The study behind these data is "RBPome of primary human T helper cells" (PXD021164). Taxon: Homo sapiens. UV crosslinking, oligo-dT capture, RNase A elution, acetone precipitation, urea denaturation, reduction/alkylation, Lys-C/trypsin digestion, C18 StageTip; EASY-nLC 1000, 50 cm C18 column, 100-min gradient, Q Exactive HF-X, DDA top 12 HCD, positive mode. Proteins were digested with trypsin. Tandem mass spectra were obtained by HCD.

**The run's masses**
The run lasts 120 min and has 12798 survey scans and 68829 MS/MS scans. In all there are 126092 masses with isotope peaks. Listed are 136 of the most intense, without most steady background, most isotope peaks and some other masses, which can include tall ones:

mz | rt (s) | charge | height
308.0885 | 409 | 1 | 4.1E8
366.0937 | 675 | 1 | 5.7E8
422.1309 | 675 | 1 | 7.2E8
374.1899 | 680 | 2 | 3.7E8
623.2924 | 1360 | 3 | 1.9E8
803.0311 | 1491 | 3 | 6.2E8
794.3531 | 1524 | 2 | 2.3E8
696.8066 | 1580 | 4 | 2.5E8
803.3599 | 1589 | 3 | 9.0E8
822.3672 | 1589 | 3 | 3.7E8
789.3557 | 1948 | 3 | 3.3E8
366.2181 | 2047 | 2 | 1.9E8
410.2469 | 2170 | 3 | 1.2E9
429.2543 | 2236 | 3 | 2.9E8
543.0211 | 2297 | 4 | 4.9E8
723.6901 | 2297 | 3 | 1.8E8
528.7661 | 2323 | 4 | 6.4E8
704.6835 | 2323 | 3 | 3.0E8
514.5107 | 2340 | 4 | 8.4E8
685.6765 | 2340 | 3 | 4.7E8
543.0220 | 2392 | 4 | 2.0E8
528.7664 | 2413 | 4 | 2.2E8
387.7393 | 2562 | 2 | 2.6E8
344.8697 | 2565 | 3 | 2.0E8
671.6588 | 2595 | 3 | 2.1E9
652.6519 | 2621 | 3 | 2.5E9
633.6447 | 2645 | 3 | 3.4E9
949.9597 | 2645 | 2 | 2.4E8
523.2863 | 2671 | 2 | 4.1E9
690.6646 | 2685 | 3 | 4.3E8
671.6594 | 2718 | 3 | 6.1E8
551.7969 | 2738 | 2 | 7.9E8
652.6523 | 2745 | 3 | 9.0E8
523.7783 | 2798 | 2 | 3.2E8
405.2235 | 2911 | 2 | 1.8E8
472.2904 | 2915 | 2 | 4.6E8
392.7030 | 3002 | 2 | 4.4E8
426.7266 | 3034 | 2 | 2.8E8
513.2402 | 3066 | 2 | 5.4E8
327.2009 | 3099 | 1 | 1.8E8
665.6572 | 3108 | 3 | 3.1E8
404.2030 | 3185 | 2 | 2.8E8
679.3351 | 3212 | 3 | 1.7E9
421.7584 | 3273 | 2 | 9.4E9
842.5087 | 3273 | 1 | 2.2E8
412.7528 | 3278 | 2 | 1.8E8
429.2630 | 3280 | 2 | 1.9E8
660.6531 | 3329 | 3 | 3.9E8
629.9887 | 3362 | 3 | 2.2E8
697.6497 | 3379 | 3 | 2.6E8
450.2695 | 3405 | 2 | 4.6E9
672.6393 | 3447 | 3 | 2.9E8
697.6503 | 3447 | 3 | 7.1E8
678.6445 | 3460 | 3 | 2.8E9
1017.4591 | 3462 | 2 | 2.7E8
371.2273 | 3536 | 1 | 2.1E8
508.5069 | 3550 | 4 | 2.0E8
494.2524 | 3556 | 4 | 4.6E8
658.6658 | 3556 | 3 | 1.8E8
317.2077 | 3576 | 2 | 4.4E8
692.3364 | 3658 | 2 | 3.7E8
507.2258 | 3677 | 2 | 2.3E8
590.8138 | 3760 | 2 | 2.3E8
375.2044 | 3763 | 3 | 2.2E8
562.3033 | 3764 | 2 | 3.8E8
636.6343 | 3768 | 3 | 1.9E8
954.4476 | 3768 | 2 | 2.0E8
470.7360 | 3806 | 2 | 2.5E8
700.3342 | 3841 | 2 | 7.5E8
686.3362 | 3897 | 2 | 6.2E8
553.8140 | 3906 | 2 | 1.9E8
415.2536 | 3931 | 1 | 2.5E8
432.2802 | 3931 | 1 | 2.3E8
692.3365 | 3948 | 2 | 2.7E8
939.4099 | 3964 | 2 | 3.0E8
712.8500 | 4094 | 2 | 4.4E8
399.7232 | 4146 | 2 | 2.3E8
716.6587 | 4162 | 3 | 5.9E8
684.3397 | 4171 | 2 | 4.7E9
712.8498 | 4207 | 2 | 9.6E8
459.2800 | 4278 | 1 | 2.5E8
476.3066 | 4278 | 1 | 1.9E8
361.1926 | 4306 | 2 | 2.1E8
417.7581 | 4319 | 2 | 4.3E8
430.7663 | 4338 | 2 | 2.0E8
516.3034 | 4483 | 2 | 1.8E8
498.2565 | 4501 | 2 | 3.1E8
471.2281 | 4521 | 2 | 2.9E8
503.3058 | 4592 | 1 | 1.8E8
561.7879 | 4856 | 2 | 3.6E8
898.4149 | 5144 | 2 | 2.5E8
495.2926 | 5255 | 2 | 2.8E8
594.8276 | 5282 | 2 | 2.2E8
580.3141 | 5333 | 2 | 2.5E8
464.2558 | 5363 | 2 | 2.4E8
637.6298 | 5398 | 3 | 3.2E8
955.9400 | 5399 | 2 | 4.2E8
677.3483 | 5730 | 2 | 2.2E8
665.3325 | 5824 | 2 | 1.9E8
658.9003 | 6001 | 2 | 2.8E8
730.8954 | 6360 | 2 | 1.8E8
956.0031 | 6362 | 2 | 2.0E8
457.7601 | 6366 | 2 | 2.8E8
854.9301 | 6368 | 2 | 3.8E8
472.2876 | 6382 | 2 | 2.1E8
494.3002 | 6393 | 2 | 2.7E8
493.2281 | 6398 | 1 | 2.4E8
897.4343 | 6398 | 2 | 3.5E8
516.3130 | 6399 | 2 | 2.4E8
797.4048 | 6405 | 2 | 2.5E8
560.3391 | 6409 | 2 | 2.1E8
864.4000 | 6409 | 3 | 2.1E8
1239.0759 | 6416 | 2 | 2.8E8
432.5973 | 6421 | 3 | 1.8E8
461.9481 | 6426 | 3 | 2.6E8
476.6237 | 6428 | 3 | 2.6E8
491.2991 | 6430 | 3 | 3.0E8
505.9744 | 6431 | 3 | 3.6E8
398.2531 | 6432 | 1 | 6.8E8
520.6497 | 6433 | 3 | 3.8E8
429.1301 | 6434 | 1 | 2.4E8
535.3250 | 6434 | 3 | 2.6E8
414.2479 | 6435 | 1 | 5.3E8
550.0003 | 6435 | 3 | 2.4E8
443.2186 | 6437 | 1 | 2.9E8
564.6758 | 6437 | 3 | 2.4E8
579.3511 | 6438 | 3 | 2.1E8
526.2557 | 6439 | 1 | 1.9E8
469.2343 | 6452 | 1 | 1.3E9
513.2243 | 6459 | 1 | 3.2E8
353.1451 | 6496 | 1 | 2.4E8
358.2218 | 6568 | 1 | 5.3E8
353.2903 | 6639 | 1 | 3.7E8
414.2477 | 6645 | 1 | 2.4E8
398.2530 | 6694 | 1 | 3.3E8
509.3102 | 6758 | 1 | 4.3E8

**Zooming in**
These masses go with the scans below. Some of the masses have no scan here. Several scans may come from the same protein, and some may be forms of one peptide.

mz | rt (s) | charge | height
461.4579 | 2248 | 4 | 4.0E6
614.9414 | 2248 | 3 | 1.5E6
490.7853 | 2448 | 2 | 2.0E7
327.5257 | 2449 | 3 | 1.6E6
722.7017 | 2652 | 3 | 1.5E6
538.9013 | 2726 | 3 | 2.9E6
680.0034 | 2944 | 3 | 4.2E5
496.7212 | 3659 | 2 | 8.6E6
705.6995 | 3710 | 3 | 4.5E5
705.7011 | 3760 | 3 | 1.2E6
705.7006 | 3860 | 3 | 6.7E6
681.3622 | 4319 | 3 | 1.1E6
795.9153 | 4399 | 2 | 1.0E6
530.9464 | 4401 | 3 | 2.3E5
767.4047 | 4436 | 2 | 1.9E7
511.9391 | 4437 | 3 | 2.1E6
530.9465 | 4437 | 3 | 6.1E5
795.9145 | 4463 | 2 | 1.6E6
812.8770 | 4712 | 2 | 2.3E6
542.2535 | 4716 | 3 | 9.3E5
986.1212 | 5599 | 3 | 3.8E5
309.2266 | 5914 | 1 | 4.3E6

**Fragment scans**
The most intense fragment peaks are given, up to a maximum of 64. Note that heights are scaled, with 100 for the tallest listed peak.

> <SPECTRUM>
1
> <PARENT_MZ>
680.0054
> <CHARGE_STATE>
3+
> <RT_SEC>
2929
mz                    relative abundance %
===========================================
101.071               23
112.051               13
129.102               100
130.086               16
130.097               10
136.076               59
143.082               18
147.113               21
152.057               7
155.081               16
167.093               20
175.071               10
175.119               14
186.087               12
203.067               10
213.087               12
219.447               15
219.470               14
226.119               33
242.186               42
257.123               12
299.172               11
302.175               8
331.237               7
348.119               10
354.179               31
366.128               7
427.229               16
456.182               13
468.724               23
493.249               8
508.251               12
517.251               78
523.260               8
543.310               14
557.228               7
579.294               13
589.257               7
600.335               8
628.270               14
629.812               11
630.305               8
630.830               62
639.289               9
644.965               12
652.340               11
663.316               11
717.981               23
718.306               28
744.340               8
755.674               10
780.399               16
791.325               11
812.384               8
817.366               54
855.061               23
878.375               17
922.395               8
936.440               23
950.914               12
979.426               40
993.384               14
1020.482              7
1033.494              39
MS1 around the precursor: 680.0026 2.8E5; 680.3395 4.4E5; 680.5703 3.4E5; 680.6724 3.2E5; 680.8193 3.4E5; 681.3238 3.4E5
Fragment matches: y1 +K 147.11; y7 936.44; y7^2+ 468.72; y8 +P 1033.49; y8^2+ 517.25; y11^2+ +PGA 629.81; b3 +IGQ 299.17; b4 +Q 427.23; b6 +PQ 652.34; b7 +Q 780.40; y1-18 129.10; y1-17 130.09; internal PGA 226.12; internal QQP 354.18; internal PQQPG 508.25; imm Q 101.07; imm Y 136.08
Best match: IGQQPQQPGAPPQQD(cam)YTK (prob. 35%)

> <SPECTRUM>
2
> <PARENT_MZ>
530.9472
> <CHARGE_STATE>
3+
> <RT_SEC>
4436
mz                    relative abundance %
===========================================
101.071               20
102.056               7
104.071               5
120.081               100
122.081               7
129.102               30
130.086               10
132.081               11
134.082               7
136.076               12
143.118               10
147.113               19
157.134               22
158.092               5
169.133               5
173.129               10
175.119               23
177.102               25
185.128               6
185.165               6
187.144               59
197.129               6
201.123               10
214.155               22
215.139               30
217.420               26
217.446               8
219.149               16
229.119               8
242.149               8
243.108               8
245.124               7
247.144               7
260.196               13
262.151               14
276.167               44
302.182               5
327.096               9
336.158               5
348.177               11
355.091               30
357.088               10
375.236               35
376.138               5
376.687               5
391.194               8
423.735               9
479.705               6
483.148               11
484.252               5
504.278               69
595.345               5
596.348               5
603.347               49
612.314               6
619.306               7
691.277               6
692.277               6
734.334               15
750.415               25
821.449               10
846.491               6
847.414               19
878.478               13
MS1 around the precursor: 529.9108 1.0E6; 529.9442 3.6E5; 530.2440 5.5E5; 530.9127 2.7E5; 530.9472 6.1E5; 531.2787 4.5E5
Fragment matches: y1 +R 175.12; y2 +S 262.15; y3 +I 375.24; y4 +E 504.28; y5 +V 603.35; y6 +F 750.42; y7 +A 821.45; y8 +G 878.48; b2 +(cam)-AI 242.15; b4 +NQ 484.25; b5 +Q 612.31; y1-17 158.09; y2-17 245.12; a1 101.07; a2 214.16; internal IS-28 173.13; internal IS 201.12; internal FV-28 219.15; internal VE 229.12; internal NQ 243.11; internal FV 247.14; imm E 102.06; imm F 120.08
Best match: (cam)-AINQQTGAFVEISR (prob. 65%)

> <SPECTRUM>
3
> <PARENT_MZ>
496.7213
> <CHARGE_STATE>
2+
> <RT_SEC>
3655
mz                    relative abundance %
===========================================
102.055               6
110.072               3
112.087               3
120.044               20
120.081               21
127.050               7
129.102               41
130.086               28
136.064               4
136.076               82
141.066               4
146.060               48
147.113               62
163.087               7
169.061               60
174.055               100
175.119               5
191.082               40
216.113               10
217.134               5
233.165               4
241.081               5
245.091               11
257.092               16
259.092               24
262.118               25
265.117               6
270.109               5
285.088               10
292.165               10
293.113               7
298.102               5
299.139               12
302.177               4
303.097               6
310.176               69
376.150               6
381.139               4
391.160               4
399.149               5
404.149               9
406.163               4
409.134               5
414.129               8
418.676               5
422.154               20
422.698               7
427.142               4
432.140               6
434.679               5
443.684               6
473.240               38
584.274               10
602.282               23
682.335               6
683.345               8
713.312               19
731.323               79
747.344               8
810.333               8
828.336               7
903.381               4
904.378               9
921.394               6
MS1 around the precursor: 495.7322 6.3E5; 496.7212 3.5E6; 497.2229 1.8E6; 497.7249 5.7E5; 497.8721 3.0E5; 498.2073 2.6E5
Fragment matches: y1 +K 147.11; y2 +Y 310.18; y3 +Y 473.24; y4 +E 602.28; y5 +E 731.32; y6 +W(kyn) 921.39; b2 +AW(kyn) 262.12; b3 +E 391.16; y1-18 129.10; y1-17 130.09; y2-18 292.17; y4-18 584.27; y5-18 713.31; y6-18 903.38; y6-17 904.38; internal EE-18 241.08; internal EE 259.09; internal EY-28 265.12; internal EY 293.11; internal EEY 422.15; imm E 102.06; imm Y 136.08
Best match: AW(kyn)EEYYK (prob. 90%)

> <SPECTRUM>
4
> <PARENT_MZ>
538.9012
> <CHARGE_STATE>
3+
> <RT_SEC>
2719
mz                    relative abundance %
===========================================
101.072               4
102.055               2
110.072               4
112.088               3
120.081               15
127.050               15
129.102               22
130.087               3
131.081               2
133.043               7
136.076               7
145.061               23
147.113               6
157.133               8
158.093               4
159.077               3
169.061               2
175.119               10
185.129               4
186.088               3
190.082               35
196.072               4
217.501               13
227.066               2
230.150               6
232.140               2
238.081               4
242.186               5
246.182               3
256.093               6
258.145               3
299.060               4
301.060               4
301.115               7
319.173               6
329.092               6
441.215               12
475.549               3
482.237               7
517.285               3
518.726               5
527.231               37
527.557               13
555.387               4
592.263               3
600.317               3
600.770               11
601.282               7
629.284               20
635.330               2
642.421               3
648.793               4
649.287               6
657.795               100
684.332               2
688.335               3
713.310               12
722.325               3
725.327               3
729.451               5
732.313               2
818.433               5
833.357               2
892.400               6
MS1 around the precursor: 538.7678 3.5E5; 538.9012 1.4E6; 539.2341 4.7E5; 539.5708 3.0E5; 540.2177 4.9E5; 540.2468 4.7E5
Fragment matches: y1 +R 175.12; y3 +GS 319.17; y4 +Y 482.24; y6 +NE 725.33; y7^2+ +R 441.22; y10^2+ +FGD 600.77; y11^2+ +G 629.28; y12^2+ +G 657.80; b2 +(cam)-DQ 301.12; y1-17 158.09; y9-17^2+ 518.73; y10-17^2+ 592.26; y12-18^2+ 648.79; y12-17^2+ 649.29; y13-17^2+ 713.31; a1 145.06; internal QG 186.09; imm Q 101.07; imm E 102.06; imm R-17 112.09; imm F 120.08; imm Y 136.08
Best match: (cam)-DQGGFGDRNEYGSR (prob. 40%) / D(cam)QGGFGDRNEYGSR (prob. 30%)

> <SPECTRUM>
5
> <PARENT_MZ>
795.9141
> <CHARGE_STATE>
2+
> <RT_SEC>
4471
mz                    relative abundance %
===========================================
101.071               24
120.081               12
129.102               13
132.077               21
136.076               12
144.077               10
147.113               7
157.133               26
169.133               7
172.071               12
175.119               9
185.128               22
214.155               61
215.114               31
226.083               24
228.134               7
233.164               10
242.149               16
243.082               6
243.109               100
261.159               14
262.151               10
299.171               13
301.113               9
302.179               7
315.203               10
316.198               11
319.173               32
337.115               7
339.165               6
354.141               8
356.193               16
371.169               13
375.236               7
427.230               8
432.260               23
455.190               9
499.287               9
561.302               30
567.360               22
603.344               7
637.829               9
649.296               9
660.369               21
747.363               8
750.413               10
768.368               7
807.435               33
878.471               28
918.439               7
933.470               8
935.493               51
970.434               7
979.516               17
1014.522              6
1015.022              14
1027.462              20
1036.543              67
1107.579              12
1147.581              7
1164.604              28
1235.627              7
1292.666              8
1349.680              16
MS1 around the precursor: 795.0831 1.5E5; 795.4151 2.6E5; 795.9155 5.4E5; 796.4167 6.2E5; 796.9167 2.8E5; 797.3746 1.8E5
Fragment matches: y1 +R 175.12; y2 +S 262.15; y3 +I 375.24; y4 +E(cam) 561.30; y5 +V 660.37; y6 +F 807.44; y7 +A 878.47; y8 +G 935.49; y9 +T 1036.54; y10 +Q 1164.60; y11 +Q 1292.67; b2 +AI 185.13; b3 +N 299.17; b4 +Q 427.23; y10-17 1147.58; y11-18^2+ 637.83; a2 157.13; internal INQ 356.19; internal NQQ 371.17; imm Q 101.07; imm F 120.08
Best match: AINQQTGAFVE(cam)ISR (prob. 70%)

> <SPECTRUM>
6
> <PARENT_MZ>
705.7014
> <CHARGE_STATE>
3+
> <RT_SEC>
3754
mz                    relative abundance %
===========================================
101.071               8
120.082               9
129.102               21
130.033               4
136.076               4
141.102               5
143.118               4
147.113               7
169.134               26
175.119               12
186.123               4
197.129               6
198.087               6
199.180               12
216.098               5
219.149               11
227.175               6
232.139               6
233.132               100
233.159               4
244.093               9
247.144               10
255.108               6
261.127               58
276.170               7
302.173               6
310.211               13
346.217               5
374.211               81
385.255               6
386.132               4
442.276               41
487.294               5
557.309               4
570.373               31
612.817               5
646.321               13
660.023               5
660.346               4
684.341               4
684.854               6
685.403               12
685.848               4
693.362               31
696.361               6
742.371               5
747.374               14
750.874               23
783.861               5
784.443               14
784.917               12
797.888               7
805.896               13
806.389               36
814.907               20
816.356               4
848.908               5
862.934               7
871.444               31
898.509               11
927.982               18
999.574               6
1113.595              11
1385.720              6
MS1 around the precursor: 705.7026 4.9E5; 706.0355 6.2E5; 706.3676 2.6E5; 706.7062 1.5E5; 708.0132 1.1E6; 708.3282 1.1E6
Fragment matches: y1 +R 175.12; y3 +PL 385.26; y4 +K(cam) 570.37; y5 +D 685.40; y7 +NV 898.51; y9 +NT 1113.60; y9^2+ 557.31; y12 +GSQ 1385.72; y12^2+ 693.36; y13^2+ +D 750.87; y14^2+ +Q 814.91; y15^2+ +I 871.44; y16^2+ +L 927.98; b2 +M(ox)I 261.13; b3 +L 374.21; b4 +I 487.29; y10-17^2+ 612.82; y12-17^2+ 684.85; y13-17^2+ 742.37; y14-18^2+ 805.90; y14-17^2+ 806.39; y15-17^2+ 862.93; b2-64 197.13; b3-64 310.21; a2 233.13; a3 346.22; internal SQ-18 198.09; internal IL-28 199.18; internal SQ 216.10; internal IL 227.18; internal QD 244.09; imm Q 101.07
Best match: M(ox)ILIQDGSQNTNVDK(cam)PLR (prob. 55%)

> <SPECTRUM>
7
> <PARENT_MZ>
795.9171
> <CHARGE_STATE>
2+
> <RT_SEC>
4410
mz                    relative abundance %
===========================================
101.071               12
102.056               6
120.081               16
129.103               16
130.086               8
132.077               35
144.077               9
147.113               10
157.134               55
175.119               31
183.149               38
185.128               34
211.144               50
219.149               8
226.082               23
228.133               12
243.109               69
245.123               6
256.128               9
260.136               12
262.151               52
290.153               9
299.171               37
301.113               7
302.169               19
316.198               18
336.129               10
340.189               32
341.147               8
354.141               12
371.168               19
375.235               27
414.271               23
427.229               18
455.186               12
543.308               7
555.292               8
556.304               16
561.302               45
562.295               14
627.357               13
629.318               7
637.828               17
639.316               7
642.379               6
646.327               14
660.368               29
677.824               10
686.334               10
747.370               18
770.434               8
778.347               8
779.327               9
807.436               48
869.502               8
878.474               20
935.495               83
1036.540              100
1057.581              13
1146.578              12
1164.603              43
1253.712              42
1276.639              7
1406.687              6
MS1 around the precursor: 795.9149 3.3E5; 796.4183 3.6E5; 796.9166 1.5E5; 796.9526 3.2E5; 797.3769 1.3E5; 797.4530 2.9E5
Fragment matches: y1 +R 175.12; y2 +S 262.15; y3 +I 375.24; y4 +E(cam) 561.30; y5 +V 660.37; y6 +F 807.44; y7 +A 878.47; y8 +G 935.50; y9 +T 1036.54; y10 +Q 1164.60; b2 +AI 185.13; b3 +N 299.17; b4 +Q 427.23; b5 +Q 555.29; y2-17 245.12; y11-18^2+ 637.83; b6-17 639.32; a2 157.13; internal IN 228.13; internal NQ 243.11; internal NQQ 371.17; imm Q 101.07; imm F 120.08
Best match: AINQQTGAFVE(cam)ISR (prob. 90%)

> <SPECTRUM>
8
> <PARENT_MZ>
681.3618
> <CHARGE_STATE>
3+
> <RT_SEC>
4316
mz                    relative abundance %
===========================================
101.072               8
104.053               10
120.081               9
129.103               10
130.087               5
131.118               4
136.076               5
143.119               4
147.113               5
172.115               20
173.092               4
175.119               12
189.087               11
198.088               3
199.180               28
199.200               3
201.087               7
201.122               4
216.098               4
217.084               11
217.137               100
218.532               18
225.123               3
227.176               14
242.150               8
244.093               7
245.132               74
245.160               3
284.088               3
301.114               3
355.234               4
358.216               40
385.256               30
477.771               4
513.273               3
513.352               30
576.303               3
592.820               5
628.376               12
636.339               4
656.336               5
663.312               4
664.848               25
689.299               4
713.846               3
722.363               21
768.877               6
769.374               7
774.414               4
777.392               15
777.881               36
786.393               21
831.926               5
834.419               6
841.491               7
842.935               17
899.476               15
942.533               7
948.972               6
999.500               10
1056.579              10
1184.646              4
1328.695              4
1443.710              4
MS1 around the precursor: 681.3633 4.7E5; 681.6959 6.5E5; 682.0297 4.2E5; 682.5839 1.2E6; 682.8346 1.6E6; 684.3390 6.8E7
Fragment matches: y1 +R 175.12; y3 +PL 385.26; y4 +K 513.35; y5 +D 628.38; y7 +NV 841.49; y8 +T 942.53; y9 +N 1056.58; y10 +Q 1184.65; y10^2+ 592.82; y11^2+ +S 636.34; y12 +G 1328.70; y12^2+ 664.85; y13 +D 1443.71; y13^2+ 722.36; y14^2+ +Q 786.39; y15^2+ +I 842.94; y16^2+ +L 899.48; b2 +MI 245.13; b3 +L 358.22; y12-17^2+ 656.34; y13-17^2+ 713.85; y14-18^2+ 777.39; y14-17^2+ 777.88; y15-17^2+ 834.42; a2 217.14; internal SQ-18 198.09; internal IL-28 199.18; internal SQ 216.10; internal IL 227.18; internal IQ 242.15; internal QD 244.09; internal QDG 301.11; internal LIQ 355.23; imm Q 101.07; imm M 104.05
Best match: MILIQDGSQNTNVDKPLR (prob. 99%)

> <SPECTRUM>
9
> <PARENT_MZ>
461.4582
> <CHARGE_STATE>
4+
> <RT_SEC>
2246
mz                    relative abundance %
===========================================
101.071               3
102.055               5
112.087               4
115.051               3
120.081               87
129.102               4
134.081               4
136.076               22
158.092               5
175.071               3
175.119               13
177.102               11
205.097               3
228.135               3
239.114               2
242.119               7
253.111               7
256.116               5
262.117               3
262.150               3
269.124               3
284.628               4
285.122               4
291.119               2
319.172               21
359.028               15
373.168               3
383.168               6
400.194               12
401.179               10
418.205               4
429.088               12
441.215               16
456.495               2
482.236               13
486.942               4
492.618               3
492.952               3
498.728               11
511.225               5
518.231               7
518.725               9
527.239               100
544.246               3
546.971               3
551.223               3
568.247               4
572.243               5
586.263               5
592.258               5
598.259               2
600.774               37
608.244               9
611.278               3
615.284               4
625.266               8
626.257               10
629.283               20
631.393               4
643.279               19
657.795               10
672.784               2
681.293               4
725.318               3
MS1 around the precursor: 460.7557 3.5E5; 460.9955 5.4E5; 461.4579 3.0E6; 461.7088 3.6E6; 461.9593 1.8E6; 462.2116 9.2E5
Fragment matches: y1 +R 175.12; y2 +S 262.15; y3 +G 319.17; y4 +Y 482.24; y5 +E 611.28; y6 +N 725.32; y7^2+ +R 441.22; y8^2+ +D 498.73; y9^2+ +G 527.24; y10^2+ +F 600.77; y11^2+ +G 629.28; y12^2+ +G 657.80; b3 +ERD 401.18; b5 +QG 586.26; b6 +G 643.28; b12^2+ 681.29; y1-17 158.09; y9-18^2+ 518.23; y9-17^2+ 518.73; y10-17^2+ 592.26; b2-17 269.12; b3-18 383.17; b4-18 511.23; b4-18^2+ 256.12; b5-18 568.25; b5-18^2+ 284.63; b5-17^2+ 285.12; b6-18 625.27; b6-17 626.26; b12-17^2+ 672.78; a1 102.06; a6 615.28; internal GG 115.05; internal GF-28 177.10; internal GF 205.10; internal GGF 262.12; internal RDQ 400.19; imm Q 101.07; imm R-17 112.09; imm F 120.08; imm Y 136.08
Best match: ERDQGGFGDRNEYGSR (prob. 99%)

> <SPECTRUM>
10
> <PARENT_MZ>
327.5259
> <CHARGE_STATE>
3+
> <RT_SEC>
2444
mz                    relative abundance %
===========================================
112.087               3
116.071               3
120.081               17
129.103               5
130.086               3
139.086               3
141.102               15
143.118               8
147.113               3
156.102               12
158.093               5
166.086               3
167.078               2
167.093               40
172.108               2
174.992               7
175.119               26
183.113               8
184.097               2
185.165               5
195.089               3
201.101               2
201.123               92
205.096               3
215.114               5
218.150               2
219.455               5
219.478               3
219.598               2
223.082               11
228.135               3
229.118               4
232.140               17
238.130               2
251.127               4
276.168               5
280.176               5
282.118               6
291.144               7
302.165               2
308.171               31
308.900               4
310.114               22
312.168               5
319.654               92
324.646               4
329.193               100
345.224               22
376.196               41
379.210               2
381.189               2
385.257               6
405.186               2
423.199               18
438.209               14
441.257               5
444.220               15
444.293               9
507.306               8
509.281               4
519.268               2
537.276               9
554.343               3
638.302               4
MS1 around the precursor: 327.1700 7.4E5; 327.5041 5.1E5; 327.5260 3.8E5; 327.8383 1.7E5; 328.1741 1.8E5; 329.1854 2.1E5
Fragment matches: y1 +R 175.12; y2 +G 232.14; y3 +I 345.22; y4 +V 444.29; b2 +H(cam)S 282.12; b3 +V 381.19; b4 +G 438.21; b5 +V 537.28; y1-17 158.09; y2-17 215.11; b5-18 519.27; a1 167.09; a5 509.28; imm R-17 112.09
Best match: H(cam)SVGVVIGR (prob. 75%) / (cam)-HSVGVVIGR (prob. 15%)

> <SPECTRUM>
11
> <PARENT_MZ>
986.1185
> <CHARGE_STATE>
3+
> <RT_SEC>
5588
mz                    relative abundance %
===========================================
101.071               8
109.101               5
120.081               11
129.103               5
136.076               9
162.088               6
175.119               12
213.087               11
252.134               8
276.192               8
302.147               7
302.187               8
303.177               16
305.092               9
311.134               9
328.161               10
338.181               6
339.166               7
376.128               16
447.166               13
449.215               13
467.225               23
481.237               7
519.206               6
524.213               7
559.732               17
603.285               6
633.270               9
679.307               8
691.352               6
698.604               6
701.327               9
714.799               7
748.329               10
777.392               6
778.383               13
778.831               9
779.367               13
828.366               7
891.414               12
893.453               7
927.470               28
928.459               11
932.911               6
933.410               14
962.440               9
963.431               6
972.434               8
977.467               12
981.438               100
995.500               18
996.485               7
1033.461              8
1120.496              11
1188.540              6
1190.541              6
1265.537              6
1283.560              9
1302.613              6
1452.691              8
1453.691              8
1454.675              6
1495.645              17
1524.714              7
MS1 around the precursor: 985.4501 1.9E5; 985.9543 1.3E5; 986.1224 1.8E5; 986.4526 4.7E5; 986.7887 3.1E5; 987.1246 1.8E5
Fragment matches: y1 +R 175.12; y2 +Y 338.18; y5 +AEY 701.33; y6 +W(kyn) 891.41; y7 +A 962.44; y8 +A 1033.46; y9 +S 1120.50; y10 +Y 1283.56; y12 +PD 1495.65; y12^2+ 748.33; y16^2+ 932.91; y17^2+ +P 981.44; b3 +QAQ 328.16; b12 995.50; y10-18 1265.54; y17-18^2+ 972.43; b3-17 311.13; b5-17 481.24; b12-18 977.47; a1 101.07; internal PD 213.09; internal PPG 252.13; internal PPGS 339.17; internal PPGSQ 467.23; imm Y 136.08; y16^2+ 13C 933.41
Best match: QAQVATGGGPGAPPGSQPDYSAAW(kyn)AEYYR (prob. 40%)

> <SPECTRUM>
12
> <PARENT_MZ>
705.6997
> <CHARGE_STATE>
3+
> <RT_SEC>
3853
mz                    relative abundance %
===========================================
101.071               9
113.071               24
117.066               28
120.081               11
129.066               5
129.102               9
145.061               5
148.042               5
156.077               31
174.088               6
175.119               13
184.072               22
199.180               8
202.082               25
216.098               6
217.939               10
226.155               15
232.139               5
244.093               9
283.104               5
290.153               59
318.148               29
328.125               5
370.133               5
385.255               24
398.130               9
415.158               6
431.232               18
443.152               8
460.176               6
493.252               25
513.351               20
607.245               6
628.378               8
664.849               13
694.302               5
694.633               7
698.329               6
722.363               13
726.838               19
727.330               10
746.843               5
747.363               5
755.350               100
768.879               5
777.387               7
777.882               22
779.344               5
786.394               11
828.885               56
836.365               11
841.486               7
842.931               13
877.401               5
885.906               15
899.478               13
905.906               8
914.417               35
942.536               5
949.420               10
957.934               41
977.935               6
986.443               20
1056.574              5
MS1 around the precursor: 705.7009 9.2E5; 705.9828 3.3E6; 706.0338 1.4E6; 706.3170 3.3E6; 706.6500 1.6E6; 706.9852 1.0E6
Against scan 8, the neutral mass is about 73.01 Da heavier. Shared peaks include that scan's y7, y8, y9, y12^2+, y13^2+, y14^2+, y15^2+ and y16^2+. Shifted by that mass: that scan's b2 to 318.15, b3 to 431.23.
Fragment matches: y1 +R 175.12; y3 +PL 385.26; y4 +K 513.35; y5 +D 628.38; y7 +NV 841.49; y8 +T 942.54; y9 +N 1056.57; y12^2+ +GSQ 664.85; y13^2+ +D 722.36; y14^2+ +Q 786.39; y15^2+ +I 842.93; y16^2+ +L 899.48; b2 +(cam)-M(ox)I 318.15; b3 +L 431.23; y14-18^2+ 777.39; y14-17^2+ 777.88; a2 290.15; imm Q 101.07
Best match: (cam)-M(ox)ILIQDGSQNTNVDKPLR (prob. 65%)

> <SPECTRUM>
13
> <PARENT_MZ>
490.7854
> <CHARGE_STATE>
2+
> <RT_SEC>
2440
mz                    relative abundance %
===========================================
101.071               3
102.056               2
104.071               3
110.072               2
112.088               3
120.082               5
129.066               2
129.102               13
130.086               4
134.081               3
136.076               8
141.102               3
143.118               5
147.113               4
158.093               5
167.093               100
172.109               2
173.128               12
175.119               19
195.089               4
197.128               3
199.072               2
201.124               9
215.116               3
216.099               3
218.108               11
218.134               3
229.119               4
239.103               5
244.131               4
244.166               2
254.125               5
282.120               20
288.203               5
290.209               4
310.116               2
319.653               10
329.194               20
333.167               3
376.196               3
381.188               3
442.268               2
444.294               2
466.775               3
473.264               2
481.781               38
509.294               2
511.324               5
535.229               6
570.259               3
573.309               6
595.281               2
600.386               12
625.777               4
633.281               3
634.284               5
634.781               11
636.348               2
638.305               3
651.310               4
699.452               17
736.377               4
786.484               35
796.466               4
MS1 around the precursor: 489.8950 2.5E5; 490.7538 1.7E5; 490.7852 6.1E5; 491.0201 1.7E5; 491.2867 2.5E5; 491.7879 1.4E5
Fragment matches: y1 +R 175.12; y4 +VIG 444.29; y6 +GV 600.39; y7 +V 699.45; y8 +S 786.48; b2 +H(cam)S 282.12; b3 +V 381.19; b6 +GVV 636.35; y1-17 158.09; y2-17 215.12; a1 167.09; a2 254.13; precursor-18^2+ 481.78; internal SVG 244.13; imm H 110.07; imm R-17 112.09
Best match: H(cam)SVGVVIGR (prob. 75%) / (cam)-HSVGVVIGR (prob. 10%)

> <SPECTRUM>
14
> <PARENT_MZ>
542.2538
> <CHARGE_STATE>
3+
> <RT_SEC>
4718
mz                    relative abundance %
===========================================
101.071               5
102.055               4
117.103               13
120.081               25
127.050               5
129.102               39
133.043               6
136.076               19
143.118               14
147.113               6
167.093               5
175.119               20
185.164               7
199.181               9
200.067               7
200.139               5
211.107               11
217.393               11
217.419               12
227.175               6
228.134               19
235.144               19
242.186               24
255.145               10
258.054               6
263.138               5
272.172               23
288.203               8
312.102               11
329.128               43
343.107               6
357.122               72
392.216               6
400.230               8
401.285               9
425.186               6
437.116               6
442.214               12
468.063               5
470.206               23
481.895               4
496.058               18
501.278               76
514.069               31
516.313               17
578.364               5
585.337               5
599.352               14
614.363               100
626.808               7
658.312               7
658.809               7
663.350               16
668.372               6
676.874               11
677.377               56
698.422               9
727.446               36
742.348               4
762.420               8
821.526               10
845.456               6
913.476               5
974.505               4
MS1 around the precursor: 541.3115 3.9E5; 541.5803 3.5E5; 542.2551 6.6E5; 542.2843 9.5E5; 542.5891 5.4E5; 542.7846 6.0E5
Fragment matches: y1 +R 175.12; y2 +L 288.20; y3 +I 401.29; y4 +D 516.31; y5 +M(ox) 663.35; y6 +V 762.42; b2 +VQ 228.13; y5-64 599.35; y6-64 698.42; y7-64 845.46; b2-17 211.11; a2 200.14; imm Q 101.07; imm E 102.06; imm C(cam) 133.04
Best match: VQQAC(cam)EM(ox)VM(ox)DILR (prob. 90%)

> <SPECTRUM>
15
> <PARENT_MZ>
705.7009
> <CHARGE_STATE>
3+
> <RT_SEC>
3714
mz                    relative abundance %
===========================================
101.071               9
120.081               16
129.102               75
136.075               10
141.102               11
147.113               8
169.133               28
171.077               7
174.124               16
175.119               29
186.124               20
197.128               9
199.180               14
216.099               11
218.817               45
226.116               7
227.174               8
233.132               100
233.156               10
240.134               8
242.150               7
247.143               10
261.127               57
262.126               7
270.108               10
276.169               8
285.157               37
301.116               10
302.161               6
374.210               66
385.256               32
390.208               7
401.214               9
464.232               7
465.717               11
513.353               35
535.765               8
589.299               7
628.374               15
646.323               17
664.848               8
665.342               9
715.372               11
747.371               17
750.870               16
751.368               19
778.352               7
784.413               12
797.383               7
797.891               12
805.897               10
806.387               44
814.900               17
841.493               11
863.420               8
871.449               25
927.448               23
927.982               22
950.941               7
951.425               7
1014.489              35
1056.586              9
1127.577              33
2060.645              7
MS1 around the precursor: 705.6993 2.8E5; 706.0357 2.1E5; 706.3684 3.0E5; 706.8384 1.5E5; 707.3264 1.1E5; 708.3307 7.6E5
Against scan 8, this peptide measures about 73.02 Da heavier. Shared peaks include that scan's y1, y3, y4, y5, y7, y9 and y12^2+.
Fragment matches: y1 +R 175.12; y3 +PL 385.26; y4 +K 513.35; y5 +D 628.37; y7 +NV 841.49; y9 +NT 1056.59; y12^2+ +GSQ 664.85; y13^2+ +D(cam) 750.87; y14^2+ +Q 814.90; y15^2+ +I 871.45; y16^2+ +L 927.98; b2 +M(ox)I 261.13; b3 +L 374.21; y14-18^2+ 805.90; y14-17^2+ 806.39; b2-64 197.13; a2 233.13; internal IL-28 199.18; internal SQ 216.10; internal IL 227.17; internal IQ 242.15; internal QD(cam) 301.12; imm Q 101.07; y13^2+ 13C 751.37
Best match: M(ox)ILIQD(cam)GSQNTNVDKPLR (prob. 70%)

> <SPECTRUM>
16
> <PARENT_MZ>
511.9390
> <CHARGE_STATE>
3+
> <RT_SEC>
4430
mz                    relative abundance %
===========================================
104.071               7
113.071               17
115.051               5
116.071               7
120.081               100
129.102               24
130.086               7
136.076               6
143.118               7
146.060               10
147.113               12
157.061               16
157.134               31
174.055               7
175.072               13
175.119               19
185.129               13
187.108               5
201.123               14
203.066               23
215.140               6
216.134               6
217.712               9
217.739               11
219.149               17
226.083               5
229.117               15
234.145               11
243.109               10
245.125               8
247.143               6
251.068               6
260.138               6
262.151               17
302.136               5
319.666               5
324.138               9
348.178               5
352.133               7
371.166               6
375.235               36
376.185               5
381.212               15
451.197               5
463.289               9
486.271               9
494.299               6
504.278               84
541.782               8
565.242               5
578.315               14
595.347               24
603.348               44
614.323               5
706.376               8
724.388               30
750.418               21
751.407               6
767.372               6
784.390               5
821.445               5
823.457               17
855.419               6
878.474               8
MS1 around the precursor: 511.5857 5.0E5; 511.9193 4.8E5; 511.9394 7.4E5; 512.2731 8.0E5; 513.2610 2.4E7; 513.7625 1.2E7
Against scan 7, the neutral mass is about 57.02 Da lighter. Recurring here: that scan's b2, y1, y2 and y3. Moved by the same mass: scan 7's y4 to 504.28, y5 to 603.35, y6 to 750.42, y7 to 821.45, y8 to 878.47.
Fragment matches: y1 +R 175.12; y2 +S 262.15; y3 +I 375.24; y4 +E 504.28; y5 +V 603.35; y6 +F 750.42; y7 +A 821.45; y8 +G 878.47; b2 +AI 185.13; b8 784.39; y2-17 245.13; y4-18 486.27; b8-17 767.37; a2 157.13; internal IS 201.12; internal FV-28 219.15; internal VE 229.12; internal NQ 243.11; internal FV 247.14; internal NQQ 371.17; internal FVE 376.19; imm F 120.08
Best match: AINQQTGAFVEISR (prob. 99%)

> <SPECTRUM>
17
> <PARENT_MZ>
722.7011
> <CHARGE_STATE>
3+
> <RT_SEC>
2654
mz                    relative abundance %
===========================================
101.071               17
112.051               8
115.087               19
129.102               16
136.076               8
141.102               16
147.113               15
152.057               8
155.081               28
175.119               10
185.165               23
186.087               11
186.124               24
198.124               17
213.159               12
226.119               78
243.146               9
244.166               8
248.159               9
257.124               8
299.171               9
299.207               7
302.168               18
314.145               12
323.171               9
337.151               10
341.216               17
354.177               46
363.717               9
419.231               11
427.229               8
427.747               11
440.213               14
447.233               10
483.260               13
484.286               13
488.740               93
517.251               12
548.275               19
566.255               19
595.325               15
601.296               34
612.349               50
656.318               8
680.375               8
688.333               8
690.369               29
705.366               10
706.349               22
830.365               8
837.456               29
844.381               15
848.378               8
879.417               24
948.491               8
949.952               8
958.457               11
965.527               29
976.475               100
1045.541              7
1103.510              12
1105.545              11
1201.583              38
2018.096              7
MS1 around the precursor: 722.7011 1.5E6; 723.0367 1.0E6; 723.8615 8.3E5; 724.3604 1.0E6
Fragment matches: y1 +K 147.11; y2 +T 248.16; y7 879.42; y7^2+ 440.21; y8 +P 976.48; y8^2+ 488.74; y11 +PGA 1201.58; y11^2+ 601.30; b1 +(cam)-K 186.12; b2 +I 299.21; b4 +GQ 484.29; b5 +Q 612.35; b7 +PQ 837.46; b7^2+ 419.23; b8^2+ +Q 483.26; y1-18 129.10; y8-18 958.46; y12-18^2+ 656.32; b2-18^2+ 141.10; b5-17 595.33; b8-17 948.49; b9-17 1045.54; internal PG 155.08; internal GQ 186.09; internal QP-28 198.12; internal QP 226.12; internal QQ 257.12; internal IGQ 299.17; internal GQQ 314.15; internal PPQ 323.17; internal QQP 354.18; internal IGQQ 427.23; internal PPQQD 566.26; imm Q 101.07; imm Y 136.08
Best match: (cam)-KIGQQPQQPGAPPQQDYTK (prob. 70%) / K(cam)IGQQPQQPGAPPQQDYTK (prob. 15%)

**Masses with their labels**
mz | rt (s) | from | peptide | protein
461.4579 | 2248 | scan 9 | ERDQGGFGDRNEYGSR | KHSRP
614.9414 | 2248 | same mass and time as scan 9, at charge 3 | ERDQGGFGDRNEYGSR | KHSRP
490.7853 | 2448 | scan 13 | H(cam)SVGVVIGR (site uncertain) | KHSRP
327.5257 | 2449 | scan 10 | H(cam)SVGVVIGR (site uncertain) | KHSRP
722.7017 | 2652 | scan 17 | (cam)-KIGQQPQQPGAPPQQDYTK (site uncertain) | KHSRP
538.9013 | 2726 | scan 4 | (cam)-DQGGFGDRNEYGSR (only a guess) | KHSRP, if the peptide is right
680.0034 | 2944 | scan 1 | IGQQPQQPGAPPQQD(cam)YTK (only a guess) | KHSRP, if the peptide is right
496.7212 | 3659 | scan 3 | AW(kyn)EEYYK | KHSRP (or a close relative)
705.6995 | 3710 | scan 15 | M(ox)ILIQD(cam)GSQNTNVDKPLR (uncertain) | KHSRP, if the peptide is right
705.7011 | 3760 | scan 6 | M(ox)ILIQDGSQNTNVDK(cam)PLR (uncertain) | KHSRP, if the peptide is right
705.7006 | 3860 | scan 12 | (cam)-M(ox)ILIQDGSQNTNVDKPLR (uncertain) | KHSRP, if the peptide is right
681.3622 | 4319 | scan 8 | MILIQDGSQNTNVDKPLR | KHSRP
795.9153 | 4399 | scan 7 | AINQQTGAFVE(cam)ISR | KHSRP
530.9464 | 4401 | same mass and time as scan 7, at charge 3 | AINQQTGAFVE(cam)ISR | KHSRP
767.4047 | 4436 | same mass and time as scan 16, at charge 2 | AINQQTGAFVEISR | KHSRP
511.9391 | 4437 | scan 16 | AINQQTGAFVEISR | KHSRP
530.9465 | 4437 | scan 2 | (cam)-AINQQTGAFVEISR (uncertain) | KHSRP, if the peptide is right
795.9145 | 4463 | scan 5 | AINQQTGAFVE(cam)ISR (uncertain) | KHSRP, if the peptide is right
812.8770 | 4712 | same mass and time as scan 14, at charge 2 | VQQAC(cam)EM(ox)VM(ox)DILR | KHSRP
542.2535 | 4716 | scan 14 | VQQAC(cam)EM(ox)VM(ox)DILR | KHSRP
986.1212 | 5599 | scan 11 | QAQVATGGGPGAPPGSQPDYSAAW(kyn)AEYYR (only a guess) | KHSRP, if the peptide is right
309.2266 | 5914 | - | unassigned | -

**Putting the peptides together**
- Scans 3, 7, 8, 9, 10, 13, 14, 16 and 17: 7 peptides of Far upstream element-binding protein 2 (KHSRP, Q92945). These scans cover residues 267-284, 292-320, 332-340, 449-462 and 621-646 of its 711 residues. 1 of the peptides could also come from a close relative. Scans 1, 2, 4, 5, 6, 11, 12 and 15 may belong here too.